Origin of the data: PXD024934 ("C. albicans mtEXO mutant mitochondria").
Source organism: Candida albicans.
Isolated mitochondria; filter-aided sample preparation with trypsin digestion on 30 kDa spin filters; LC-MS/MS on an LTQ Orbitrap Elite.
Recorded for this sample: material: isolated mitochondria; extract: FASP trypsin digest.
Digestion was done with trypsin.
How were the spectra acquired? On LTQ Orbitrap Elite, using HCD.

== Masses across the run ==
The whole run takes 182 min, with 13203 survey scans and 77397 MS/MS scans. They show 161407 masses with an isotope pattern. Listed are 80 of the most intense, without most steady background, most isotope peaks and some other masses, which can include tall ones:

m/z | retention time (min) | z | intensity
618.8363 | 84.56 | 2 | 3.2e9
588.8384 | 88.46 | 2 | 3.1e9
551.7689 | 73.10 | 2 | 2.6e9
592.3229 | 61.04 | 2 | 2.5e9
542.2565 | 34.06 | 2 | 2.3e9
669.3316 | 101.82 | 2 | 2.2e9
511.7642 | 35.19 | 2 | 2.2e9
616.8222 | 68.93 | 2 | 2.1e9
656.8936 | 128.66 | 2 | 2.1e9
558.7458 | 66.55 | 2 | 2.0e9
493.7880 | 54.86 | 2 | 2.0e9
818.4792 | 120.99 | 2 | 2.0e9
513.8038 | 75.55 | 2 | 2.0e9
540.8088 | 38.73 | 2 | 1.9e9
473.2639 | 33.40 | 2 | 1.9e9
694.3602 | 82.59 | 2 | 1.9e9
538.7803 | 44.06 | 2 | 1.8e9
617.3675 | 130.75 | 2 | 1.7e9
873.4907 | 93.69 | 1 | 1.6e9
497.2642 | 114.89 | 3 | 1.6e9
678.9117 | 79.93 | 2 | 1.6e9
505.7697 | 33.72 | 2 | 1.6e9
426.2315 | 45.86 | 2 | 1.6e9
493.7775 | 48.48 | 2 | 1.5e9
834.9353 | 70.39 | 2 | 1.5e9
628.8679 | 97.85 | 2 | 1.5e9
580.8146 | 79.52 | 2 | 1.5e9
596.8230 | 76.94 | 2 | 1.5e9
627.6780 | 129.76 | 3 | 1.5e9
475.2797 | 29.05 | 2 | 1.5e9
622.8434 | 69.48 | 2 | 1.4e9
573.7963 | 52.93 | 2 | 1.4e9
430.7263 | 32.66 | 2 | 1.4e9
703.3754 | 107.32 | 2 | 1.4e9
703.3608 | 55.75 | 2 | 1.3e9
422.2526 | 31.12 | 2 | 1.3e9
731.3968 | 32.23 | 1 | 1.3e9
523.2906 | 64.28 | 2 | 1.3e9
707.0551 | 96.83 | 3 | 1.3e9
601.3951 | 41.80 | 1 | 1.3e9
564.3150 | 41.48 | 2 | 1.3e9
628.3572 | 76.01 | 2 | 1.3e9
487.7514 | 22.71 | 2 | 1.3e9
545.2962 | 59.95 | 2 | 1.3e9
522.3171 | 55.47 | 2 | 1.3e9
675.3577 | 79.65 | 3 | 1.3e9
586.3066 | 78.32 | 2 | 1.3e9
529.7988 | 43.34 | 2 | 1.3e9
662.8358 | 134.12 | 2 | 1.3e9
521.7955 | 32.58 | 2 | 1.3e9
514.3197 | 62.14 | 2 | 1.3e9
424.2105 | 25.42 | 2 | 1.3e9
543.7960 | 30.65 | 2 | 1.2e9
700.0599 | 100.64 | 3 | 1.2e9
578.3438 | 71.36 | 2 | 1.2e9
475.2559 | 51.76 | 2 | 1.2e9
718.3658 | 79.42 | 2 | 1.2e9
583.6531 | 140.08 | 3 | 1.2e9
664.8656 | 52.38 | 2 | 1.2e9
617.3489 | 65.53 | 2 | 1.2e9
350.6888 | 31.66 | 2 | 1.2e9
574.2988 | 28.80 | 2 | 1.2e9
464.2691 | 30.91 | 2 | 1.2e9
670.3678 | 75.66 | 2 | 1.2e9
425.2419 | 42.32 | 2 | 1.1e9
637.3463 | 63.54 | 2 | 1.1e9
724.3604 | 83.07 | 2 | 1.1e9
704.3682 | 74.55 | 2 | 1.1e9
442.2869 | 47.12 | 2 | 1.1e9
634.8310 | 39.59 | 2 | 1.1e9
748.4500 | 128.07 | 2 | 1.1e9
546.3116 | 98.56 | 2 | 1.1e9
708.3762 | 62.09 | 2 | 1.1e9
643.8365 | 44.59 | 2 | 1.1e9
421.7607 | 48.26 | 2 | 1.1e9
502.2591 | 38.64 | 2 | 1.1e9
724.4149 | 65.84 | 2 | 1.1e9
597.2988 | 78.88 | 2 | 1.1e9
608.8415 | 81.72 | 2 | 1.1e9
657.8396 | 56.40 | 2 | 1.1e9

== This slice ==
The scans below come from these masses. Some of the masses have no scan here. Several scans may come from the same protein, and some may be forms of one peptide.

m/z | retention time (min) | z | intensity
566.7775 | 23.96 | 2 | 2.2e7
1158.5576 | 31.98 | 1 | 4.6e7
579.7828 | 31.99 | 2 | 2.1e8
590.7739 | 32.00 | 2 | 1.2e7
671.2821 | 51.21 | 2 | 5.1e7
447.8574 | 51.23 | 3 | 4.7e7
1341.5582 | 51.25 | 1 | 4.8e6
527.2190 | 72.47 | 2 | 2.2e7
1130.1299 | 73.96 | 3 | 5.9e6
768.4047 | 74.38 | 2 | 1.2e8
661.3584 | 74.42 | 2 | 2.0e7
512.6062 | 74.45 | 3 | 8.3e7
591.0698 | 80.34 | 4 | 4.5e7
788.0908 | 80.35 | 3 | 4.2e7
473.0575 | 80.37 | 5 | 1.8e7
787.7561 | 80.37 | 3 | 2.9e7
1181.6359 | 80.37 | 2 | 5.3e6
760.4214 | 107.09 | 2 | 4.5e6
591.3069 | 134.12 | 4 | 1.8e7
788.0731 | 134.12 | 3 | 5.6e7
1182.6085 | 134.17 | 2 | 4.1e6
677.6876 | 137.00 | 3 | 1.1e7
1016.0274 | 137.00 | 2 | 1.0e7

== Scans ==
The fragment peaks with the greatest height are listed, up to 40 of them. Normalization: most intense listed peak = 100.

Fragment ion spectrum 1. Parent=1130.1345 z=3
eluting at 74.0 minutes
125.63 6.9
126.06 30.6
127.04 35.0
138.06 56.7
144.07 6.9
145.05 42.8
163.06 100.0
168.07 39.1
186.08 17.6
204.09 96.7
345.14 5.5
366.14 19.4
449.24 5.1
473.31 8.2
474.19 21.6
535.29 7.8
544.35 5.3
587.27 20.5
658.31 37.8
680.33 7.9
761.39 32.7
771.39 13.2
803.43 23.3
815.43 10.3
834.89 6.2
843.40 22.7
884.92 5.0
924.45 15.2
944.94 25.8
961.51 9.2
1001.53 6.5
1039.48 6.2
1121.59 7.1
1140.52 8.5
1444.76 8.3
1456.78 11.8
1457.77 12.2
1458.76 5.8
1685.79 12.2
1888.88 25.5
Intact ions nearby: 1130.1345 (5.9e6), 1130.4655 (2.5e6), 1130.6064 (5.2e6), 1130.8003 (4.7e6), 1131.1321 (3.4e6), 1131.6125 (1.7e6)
Candidate: FGVNQTDYPEGPSFK plus an N-glycan near 1703 Da; its composition is open, 90%
Source protein: protein disulfide-isomerase (PDI1, A0A1D8PR99)
What each peak is:
138.06,oxonium HexNAc fragment
144.07,oxonium HexNAc fragment
168.07,oxonium HexNAc-2H2O
186.08,oxonium HexNAc-H2O
204.09,oxonium HexNAc
345.14,int(QTD)
366.14,oxonium HexHexNAc
535.29,y5
761.39,y7
843.40,Y0^2
924.45,y8
944.94,Y1^2
1039.48,y9
1140.52,y10
1685.79,Y0
1888.88,Y1

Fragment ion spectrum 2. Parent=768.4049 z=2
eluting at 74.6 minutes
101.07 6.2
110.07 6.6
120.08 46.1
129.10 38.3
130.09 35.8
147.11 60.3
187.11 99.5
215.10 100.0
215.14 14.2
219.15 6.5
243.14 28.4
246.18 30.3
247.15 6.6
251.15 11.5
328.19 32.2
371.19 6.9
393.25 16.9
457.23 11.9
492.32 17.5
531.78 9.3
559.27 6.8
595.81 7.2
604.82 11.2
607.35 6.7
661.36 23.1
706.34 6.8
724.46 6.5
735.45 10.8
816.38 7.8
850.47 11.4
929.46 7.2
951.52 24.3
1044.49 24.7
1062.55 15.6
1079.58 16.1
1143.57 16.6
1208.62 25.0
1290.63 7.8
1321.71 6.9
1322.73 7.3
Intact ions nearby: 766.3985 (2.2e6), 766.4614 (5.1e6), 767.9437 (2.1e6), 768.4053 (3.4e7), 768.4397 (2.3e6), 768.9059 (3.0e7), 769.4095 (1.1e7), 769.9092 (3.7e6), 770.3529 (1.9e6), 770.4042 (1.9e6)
Candidate: DVLEQTDKDVFVK, 99%
Source protein: protein disulfide-isomerase (PDI1, A0A1D8PR99)
What each peak is:
101.07,imm. Q
120.08,imm. F
129.10,y1-H2O
130.09,y1-NH3
147.11,y1
187.11,a2
215.10,b2
219.15,int(VF-CO)
243.14,int(LE)
246.18,y2
247.15,int(VF)
328.19,b3
371.19,int(LEQ)
393.25,y3
457.23,b4
492.32,y4
531.78,y9-NH3^2
595.81,y10-H2O^2
604.82,y10^2
607.35,y5
661.36,y11^2
735.45,y6
850.47,y7
929.46,b8
951.52,y8
1044.49,b9
1062.55,y9-NH3
1079.58,y9
1143.57,b10
1208.62,y10
1290.63,b11
1321.71,y11

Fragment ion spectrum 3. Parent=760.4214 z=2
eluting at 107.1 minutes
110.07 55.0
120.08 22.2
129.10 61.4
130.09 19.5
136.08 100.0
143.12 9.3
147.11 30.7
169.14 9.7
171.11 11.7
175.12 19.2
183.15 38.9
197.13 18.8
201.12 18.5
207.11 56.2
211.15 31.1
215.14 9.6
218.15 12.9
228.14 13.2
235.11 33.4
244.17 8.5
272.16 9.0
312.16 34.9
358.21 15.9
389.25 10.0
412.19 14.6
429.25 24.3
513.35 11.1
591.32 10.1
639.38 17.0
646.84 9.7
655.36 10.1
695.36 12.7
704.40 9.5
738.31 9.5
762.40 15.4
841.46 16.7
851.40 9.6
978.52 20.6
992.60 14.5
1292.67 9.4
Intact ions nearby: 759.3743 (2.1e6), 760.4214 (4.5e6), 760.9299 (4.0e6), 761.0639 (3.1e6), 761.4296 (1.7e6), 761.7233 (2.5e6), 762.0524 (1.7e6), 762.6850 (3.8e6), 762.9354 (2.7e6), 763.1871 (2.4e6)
Candidate: PLFAIHHISDNKK, 90%
Source protein: protein disulfide-isomerase (PDI1, A0A1D8PR99)
What each peak is:
110.07,imm. H
120.08,imm. F
129.10,y1-H2O
130.09,y1-NH3
147.11,y1
183.15,a2
211.15,b2
358.21,b3
389.25,y3
429.25,b4
591.32,y5
646.84,y11-NH3^2
655.36,y11^2
704.40,y6
841.46,y7
978.52,y8
1292.67,y11-NH3

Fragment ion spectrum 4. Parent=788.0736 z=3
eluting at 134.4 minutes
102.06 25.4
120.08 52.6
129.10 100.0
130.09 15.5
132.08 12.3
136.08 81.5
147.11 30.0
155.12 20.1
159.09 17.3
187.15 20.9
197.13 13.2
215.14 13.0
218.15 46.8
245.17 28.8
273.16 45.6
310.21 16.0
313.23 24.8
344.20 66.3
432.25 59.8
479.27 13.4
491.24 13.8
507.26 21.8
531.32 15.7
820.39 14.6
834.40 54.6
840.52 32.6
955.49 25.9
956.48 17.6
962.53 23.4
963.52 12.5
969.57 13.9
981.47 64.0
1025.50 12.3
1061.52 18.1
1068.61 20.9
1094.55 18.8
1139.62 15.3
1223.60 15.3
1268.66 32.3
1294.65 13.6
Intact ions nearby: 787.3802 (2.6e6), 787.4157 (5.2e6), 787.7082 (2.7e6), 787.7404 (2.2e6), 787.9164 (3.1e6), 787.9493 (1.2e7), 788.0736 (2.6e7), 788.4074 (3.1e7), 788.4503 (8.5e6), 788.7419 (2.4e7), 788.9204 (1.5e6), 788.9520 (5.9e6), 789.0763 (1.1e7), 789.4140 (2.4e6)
Candidate: KLAPTWEELAEIFGSNKDDAK, 90%
Source protein: protein disulfide-isomerase (PDI1, A0A1D8PR99)
What each peak is:
102.06,imm. E
120.08,imm. F
129.10,y1-H2O
130.09,y1-NH3
147.11,y1
159.09,imm. W
197.13,b4-NH3^2
218.15,y2
313.23,b3
491.24,y9^2
834.40,y8
955.49,b8
981.47,y9
1025.50,y18^2
1094.55,y10
1139.62,b10
1223.60,y11
1268.66,b11
1294.65,y12

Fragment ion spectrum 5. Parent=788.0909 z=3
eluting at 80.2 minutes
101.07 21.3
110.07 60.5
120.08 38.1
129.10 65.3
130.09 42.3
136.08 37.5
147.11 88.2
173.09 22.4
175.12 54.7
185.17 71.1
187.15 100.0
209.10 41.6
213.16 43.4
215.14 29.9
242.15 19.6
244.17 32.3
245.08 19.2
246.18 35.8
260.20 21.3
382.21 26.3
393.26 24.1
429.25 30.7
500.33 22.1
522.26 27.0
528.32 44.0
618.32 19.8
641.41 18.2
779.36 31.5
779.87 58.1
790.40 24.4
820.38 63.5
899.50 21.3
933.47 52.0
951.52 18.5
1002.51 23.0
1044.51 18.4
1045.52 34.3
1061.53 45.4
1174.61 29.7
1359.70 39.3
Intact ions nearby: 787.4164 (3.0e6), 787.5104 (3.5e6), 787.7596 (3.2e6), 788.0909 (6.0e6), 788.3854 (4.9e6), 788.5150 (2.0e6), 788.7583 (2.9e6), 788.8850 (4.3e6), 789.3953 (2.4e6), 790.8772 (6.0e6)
Candidate: LVAHNYKDVLEQTDKDVFVK via the M+1 peak, 90%
Source protein: protein disulfide-isomerase (PDI1, A0A1D8PR99)
What each peak is:
101.07,imm. Q
110.07,imm. H
120.08,imm. F
129.10,y1-H2O
130.09,y1-NH3
136.08,imm. Y
147.11,y1
185.17,a2
213.16,b2
246.18,y2
393.26,y3
951.52,y8

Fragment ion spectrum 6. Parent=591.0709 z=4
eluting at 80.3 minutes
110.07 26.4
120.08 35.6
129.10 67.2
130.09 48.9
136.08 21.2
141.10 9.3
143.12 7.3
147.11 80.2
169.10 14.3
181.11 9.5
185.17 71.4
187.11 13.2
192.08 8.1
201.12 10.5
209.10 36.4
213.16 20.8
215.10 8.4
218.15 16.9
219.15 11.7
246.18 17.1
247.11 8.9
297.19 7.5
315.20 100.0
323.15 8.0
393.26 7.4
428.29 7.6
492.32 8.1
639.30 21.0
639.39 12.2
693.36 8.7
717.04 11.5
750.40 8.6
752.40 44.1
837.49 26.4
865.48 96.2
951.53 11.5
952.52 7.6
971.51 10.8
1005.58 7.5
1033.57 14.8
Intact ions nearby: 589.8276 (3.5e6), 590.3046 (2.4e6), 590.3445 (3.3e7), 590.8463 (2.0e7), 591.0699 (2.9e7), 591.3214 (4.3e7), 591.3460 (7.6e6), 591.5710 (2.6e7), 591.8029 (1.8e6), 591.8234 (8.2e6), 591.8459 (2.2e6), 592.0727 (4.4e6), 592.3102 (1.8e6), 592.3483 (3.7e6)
Against scan 2, the neutral mass is about 825.46 Da heavier. The peaks in common include scan 2's y1, y2, y3, y4 and y8.
Candidate: LVAHNYKDVLEQTDKDVFVK, 90%
Source protein: protein disulfide-isomerase (PDI1, A0A1D8PR99)
What each peak is:
110.07,imm. H
120.08,imm. F
129.10,y1-H2O
130.09,y1-NH3
136.08,imm. Y
147.11,y1
185.17,a2
213.16,b2
246.18,y2
323.15,int(AHN)
393.26,y3
492.32,y4
693.36,y17^3
717.04,y18^3
951.53,y8

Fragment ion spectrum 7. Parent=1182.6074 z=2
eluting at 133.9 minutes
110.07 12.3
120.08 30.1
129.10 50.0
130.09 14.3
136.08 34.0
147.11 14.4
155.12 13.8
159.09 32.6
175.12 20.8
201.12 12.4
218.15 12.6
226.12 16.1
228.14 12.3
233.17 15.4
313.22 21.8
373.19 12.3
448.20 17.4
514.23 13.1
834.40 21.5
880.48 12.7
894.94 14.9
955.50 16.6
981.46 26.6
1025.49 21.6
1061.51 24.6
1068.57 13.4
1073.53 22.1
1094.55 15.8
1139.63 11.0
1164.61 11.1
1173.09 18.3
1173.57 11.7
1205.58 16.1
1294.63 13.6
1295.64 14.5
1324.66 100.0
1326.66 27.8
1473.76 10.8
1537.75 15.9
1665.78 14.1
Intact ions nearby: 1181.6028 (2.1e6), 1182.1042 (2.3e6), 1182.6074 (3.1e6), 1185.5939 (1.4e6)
Candidate: KLAPTWEELAEIFGSNKDDAK via the M+2 peak, 99%
Source protein: protein disulfide-isomerase (PDI1, A0A1D8PR99)
What each peak is:
120.08,imm. F
129.10,y1-H2O
130.09,y1-NH3
147.11,y1
159.09,imm. W
201.12,y2-NH3
218.15,y2
313.22,b3
448.20,y4
514.23,int(PTWE)
834.40,y8
955.50,b8
981.46,y9
1025.49,y18^2
1068.57,b9
1094.55,y10
1173.09,precursor-NH3^2
1205.58,y11-H2O
1294.63,y12
1295.64,y12 isotope
1665.78,y15

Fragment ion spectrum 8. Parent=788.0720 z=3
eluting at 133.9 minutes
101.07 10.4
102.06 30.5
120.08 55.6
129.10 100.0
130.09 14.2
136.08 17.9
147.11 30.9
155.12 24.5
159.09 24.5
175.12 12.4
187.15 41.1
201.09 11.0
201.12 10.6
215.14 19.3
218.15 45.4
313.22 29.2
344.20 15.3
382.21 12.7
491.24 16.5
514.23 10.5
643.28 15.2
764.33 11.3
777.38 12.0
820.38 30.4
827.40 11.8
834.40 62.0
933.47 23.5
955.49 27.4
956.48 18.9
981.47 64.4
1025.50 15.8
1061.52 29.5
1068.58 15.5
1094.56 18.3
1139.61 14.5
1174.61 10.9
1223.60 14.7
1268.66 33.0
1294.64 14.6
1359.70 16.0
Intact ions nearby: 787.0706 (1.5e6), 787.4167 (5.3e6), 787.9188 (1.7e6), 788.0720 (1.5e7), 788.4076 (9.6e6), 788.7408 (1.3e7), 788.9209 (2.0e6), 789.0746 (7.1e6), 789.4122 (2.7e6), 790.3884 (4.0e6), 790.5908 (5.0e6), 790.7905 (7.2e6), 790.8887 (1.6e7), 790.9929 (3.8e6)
The same precursor as scan 4. Recurring here: scan 4's y2, y8, y9, y9^2, y10, y11, y12 and y18^2.
Candidate: KLAPTWEELAEIFGSNKDDAK, 99%
Source protein: protein disulfide-isomerase (PDI1, A0A1D8PR99)
What each peak is:
102.06,imm. E
120.08,imm. F
129.10,y1-H2O
130.09,y1-NH3
147.11,y1
159.09,imm. W
201.09,int(AE)
201.12,y2-NH3
218.15,y2
313.22,b3
491.24,y9^2
514.23,int(PTWE)
643.28,int(PTWEE)
777.38,y7
834.40,y8
955.49,b8
981.47,y9
1025.50,y18^2
1068.58,b9
1094.56,y10
1139.61,b10
1223.60,y11
1268.66,b11
1294.64,y12
Further peaks fit a co-eluting peptide: TIGGALQISDNSELR (2+), giving y1 175.12, b2 215.14, y7 820.38, y8 933.47, y9 1061.52, y10 1174.61, y13 1359.70

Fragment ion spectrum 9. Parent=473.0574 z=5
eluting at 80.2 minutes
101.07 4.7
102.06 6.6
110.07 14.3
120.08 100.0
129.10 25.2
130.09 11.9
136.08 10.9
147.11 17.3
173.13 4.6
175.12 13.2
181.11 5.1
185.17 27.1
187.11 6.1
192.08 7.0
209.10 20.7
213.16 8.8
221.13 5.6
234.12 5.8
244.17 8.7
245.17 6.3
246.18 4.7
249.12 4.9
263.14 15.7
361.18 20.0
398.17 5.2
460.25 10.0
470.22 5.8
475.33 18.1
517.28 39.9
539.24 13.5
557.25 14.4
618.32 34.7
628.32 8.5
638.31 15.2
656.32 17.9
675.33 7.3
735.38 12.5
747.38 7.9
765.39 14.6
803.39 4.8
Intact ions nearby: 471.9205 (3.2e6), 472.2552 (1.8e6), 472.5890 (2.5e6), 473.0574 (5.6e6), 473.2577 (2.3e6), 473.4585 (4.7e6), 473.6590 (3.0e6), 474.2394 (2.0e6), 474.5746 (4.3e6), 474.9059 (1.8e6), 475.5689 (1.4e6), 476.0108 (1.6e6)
The same neutral mass as scan 6, in a different charge state and at about the same time. Shared peaks include that scan's b2, y1 and y2.
Candidate: LVAHNYKDVLEQTDKDVFVK, 60%
Source protein: protein disulfide-isomerase (PDI1, A0A1D8PR99), if the peptide is right
What each peak is:
101.07,imm. Q
102.06,imm. E
110.07,imm. H
120.08,imm. F
129.10,y1-H2O
130.09,y1-NH3
136.08,imm. Y
147.11,y1
185.17,a2
213.16,b2
246.18,y2
747.38,b13-H2O^2

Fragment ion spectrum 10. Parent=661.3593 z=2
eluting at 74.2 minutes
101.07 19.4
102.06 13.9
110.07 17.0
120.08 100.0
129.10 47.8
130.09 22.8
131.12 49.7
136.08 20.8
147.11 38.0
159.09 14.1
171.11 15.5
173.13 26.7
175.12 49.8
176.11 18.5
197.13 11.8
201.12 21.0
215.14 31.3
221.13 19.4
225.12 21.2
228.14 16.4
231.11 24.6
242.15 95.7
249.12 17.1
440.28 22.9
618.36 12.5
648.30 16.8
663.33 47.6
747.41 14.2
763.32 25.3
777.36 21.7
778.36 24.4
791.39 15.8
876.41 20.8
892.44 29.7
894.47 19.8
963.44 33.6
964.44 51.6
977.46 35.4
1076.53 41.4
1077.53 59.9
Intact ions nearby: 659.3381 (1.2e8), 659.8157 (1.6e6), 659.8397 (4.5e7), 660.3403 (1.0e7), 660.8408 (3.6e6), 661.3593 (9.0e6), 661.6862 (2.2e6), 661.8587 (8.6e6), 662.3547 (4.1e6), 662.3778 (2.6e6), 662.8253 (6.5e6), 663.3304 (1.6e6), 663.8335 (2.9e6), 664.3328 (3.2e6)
Candidate: LEQTDKDVFVK, 40%
Source protein: protein disulfide-isomerase (PDI1, A0A1D8PR99), if the peptide is right
What each peak is:
101.07,imm. Q
102.06,imm. E
120.08,imm. F
129.10,y1-H2O
130.09,y1-NH3
147.11,y1
215.14,a2
225.12,b2-H2O
1076.53,b9

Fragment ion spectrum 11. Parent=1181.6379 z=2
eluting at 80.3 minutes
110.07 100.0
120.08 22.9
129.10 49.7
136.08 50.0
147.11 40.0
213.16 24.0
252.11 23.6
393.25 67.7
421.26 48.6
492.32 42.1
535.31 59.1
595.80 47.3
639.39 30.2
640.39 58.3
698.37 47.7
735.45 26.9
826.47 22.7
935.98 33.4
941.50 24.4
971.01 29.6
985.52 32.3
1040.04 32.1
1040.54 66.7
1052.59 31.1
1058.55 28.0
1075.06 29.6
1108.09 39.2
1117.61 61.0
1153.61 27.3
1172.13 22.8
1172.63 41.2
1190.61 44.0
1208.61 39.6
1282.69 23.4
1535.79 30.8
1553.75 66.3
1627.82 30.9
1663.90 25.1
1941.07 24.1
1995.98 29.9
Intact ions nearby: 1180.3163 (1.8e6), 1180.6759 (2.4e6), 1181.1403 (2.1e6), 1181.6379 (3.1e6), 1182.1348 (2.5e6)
Candidate: LVAHNYKDVLEQTDKDVFVK via the M+1 peak, 99%
Source protein: protein disulfide-isomerase (PDI1, A0A1D8PR99)
What each peak is:
110.07,imm. H
120.08,imm. F
129.10,y1-H2O
136.08,imm. Y
147.11,y1
213.16,b2
252.11,int(HN)
393.25,y3
421.26,b4
492.32,y4
535.31,b5
595.80,y10-H2O^2
698.37,b6
735.45,y6
826.47,b7
941.50,b8
971.01,y16^2
1040.54,b9
1058.55,b18^2
1075.06,y18^2
1108.09,b19^2
1172.13,precursor-H2O^2
1172.63,precursor-NH3^2
1190.61,y10-H2O
1208.61,y10
1282.69,b11
1535.79,y13
1663.90,y14

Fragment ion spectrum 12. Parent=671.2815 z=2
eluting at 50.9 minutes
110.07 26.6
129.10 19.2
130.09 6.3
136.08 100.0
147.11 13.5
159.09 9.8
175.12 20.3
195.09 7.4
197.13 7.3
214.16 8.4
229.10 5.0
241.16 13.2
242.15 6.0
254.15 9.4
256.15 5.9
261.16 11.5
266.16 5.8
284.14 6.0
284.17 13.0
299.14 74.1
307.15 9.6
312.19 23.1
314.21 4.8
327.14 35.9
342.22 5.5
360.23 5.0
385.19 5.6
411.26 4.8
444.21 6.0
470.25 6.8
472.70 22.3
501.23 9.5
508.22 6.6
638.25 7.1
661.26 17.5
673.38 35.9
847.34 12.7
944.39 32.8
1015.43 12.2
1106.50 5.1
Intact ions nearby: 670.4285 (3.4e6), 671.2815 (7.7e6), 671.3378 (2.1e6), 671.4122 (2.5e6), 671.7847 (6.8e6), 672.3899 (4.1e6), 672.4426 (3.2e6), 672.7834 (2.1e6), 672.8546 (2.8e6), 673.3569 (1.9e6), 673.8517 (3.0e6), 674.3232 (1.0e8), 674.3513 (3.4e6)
Candidate: YYAPWC(+57.02)GHC(+57.02)K, 99%
Source protein: protein disulfide-isomerase (PDI1, A0A1D8PR99)
What each peak is:
110.07,imm. H
129.10,y1-H2O
130.09,y1-NH3
136.08,imm. Y
147.11,y1
159.09,imm. W
195.09,int(GH)
256.15,int(PW-CO)
284.14,int(PW)
299.14,a2
307.15,y2
327.14,b2
472.70,y7^2
501.23,y4
508.22,y8^2
638.25,int(PWC(+57.02)GH)
661.26,y5
847.34,y6
944.39,y7
1015.43,y8

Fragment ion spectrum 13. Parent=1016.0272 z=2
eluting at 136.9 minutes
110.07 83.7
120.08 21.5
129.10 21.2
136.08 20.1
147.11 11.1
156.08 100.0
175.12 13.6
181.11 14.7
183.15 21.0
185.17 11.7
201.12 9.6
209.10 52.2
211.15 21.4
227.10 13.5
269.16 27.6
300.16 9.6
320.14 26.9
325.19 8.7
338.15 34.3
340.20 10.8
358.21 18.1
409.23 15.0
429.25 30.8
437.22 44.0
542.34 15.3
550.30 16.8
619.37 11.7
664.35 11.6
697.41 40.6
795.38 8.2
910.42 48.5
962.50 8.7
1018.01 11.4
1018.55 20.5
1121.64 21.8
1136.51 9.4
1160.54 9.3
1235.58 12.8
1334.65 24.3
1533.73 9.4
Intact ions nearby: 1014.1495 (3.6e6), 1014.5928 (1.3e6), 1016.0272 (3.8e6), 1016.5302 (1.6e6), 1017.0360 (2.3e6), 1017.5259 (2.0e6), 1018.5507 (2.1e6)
Candidate: HAEVINMDPEVVPLFAIH, 99%
Source protein: protein disulfide-isomerase (PDI1, A0A1D8PR99)
What each peak is:
110.07,imm. H
120.08,imm. F
156.08,y1
181.11,a2
183.15,int(PL-CO)
209.10,b2
211.15,int(PL)
227.10,int(PE)
269.16,y2
300.16,int(AEV)
320.14,b3-H2O
338.15,b3
340.20,y3
358.21,int(PLF)
409.23,a4
429.25,int(PLFA)
437.22,b4
542.34,int(PLFAI)
550.30,b5
697.41,y6
910.42,b8
1121.64,y10
1136.51,b10
1235.58,b11
1334.65,b12

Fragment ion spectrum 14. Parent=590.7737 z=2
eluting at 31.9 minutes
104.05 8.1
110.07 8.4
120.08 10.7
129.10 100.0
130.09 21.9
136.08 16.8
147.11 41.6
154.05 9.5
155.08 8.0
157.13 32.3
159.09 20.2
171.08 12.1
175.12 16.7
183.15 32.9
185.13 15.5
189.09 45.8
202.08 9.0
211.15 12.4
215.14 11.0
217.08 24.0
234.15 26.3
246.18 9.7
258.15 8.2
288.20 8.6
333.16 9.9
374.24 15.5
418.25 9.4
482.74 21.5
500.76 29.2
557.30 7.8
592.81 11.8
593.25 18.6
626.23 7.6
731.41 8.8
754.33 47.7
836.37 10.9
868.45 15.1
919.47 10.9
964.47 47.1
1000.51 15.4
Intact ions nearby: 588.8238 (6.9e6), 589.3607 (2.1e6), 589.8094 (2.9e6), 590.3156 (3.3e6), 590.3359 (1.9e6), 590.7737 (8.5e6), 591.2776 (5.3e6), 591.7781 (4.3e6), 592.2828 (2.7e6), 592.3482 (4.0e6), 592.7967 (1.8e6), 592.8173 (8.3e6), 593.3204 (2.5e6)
Candidate: SEPLPTEEEK + a sodium ion in place of a proton (+21.982 Da) (site open), 40%
Source protein: protein disulfide-isomerase (PDI1, A0A1D8PR99), if the peptide is right
What each peak is:
129.10,y1-H2O
130.09,y1-NH3
147.11,y1
189.09,a2
217.08,b2
258.15,y2-H2O
482.74,y8^2
754.33,y6
964.47,y8

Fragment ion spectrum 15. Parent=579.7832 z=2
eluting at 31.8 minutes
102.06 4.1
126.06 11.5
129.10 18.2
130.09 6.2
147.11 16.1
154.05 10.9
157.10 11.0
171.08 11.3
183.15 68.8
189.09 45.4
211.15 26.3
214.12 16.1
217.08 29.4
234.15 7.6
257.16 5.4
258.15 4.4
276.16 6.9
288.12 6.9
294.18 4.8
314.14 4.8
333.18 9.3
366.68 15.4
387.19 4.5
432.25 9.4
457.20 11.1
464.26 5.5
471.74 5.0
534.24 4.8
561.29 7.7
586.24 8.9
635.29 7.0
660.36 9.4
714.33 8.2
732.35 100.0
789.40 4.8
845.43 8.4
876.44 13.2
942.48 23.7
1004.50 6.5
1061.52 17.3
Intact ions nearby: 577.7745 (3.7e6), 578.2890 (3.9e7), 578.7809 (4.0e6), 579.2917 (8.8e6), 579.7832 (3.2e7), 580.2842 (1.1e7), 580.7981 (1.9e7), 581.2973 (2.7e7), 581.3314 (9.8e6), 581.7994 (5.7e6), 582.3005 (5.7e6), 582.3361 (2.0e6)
Candidate: SEPLPTEEEK, 99%
Source protein: protein disulfide-isomerase (PDI1, A0A1D8PR99)
What each peak is:
102.06,imm. E
129.10,y1-H2O
130.09,y1-NH3
147.11,y1
183.15,int(PL-CO)
189.09,a2
211.15,int(PL)
217.08,b2
258.15,y2-H2O
276.16,y2
314.14,b3
366.68,y6^2
387.19,y3-H2O
457.20,int(PTEE)
471.74,y8^2
534.24,y4
586.24,int(PTEEE)
635.29,y5
714.33,y6-H2O
732.35,y6
845.43,y7
942.48,y8

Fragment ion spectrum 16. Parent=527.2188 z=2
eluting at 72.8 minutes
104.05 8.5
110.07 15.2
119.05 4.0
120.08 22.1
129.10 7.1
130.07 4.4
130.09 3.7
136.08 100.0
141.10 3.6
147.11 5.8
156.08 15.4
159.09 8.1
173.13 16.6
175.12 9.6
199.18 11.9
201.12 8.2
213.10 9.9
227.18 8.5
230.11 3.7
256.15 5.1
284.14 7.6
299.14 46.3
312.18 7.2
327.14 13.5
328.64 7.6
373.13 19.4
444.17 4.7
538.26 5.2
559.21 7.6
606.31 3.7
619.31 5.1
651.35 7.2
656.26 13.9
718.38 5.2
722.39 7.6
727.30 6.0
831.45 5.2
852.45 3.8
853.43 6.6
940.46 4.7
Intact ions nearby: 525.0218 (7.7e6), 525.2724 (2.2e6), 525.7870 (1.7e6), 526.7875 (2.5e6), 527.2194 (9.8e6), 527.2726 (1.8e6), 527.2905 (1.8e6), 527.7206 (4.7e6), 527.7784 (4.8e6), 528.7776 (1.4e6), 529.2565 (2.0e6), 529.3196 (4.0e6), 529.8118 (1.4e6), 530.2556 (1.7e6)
Against scan 12, the neutral mass is about 288.13 Da lighter. The peaks in common include that scan's b2. Moved by the same mass, divided by the ion's charge: scan 12's y4 to 213.10 (y2 here), y5 to 373.13 (y3 here), y6 to 559.21 (y4 here), y7 to 656.26 (y5 here), y7^2 to 328.64 (y5^2 here).
Candidate: YYAPWC(+57.02)GH, 99%
Source protein: protein disulfide-isomerase (PDI1, A0A1D8PR99)
What each peak is:
110.07,imm. H
136.08,imm. Y
156.08,y1
159.09,imm. W
213.10,y2
256.15,int(PW-CO)
284.14,int(PW)
299.14,a2
327.14,b2
328.64,y5^2
373.13,y3
444.17,int(PWC(+57.02))
559.21,y4
656.26,y5
727.30,y6

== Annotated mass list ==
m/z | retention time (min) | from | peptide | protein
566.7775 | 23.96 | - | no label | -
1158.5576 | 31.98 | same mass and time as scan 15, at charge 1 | SEPLPTEEEK | PDI1
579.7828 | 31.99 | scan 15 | SEPLPTEEEK | PDI1
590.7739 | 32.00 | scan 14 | SEPLPTEEEK with a sodium ion in place of a proton (+21.982 Da); the site is not settled (only a guess) | PDI1, if the peptide is right
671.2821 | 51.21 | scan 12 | YYAPWC(+57.02)GHC(+57.02)K | PDI1
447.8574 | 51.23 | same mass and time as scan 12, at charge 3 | YYAPWC(+57.02)GHC(+57.02)K | PDI1
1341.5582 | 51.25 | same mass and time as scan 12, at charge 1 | YYAPWC(+57.02)GHC(+57.02)K | PDI1
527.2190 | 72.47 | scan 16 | YYAPWC(+57.02)GH | PDI1
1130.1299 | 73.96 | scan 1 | FGVNQTDYPEGPSFK carrying about 1703 Da of N-glycan of unsettled composition | PDI1
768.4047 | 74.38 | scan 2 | DVLEQTDKDVFVK | PDI1
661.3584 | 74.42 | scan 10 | LEQTDKDVFVK (only a guess) | PDI1, if the peptide is right
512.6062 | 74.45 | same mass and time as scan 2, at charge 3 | DVLEQTDKDVFVK | PDI1
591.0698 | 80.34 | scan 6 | LVAHNYKDVLEQTDKDVFVK | PDI1
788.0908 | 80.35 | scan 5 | LVAHNYKDVLEQTDKDVFVK via the M+1 peak | PDI1
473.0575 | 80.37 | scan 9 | LVAHNYKDVLEQTDKDVFVK (uncertain) | PDI1, if the peptide is right
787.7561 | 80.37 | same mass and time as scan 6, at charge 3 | LVAHNYKDVLEQTDKDVFVK | PDI1
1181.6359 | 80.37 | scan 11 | LVAHNYKDVLEQTDKDVFVK via the M+1 peak | PDI1
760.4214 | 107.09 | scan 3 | PLFAIHHISDNKK | PDI1
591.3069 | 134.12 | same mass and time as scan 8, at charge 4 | KLAPTWEELAEIFGSNKDDAK | PDI1
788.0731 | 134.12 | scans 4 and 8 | KLAPTWEELAEIFGSNKDDAK | PDI1
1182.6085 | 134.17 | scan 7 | KLAPTWEELAEIFGSNKDDAK via the M+2 peak | PDI1
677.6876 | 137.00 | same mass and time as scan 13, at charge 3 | HAEVINMDPEVVPLFAIH | PDI1
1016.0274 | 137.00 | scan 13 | HAEVINMDPEVVPLFAIH | PDI1

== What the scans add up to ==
- Scans 1, 2, 3, 4, 5, 6, 7, 8, 11, 12, 13, 15 and 16: 9 peptides of protein disulfide-isomerase (PDI1, A0A1D8PR99). These scans cover residues 321-360, 380-389 and 397-447 of its 559 residues. Scans 9, 10 and 14 may belong here too.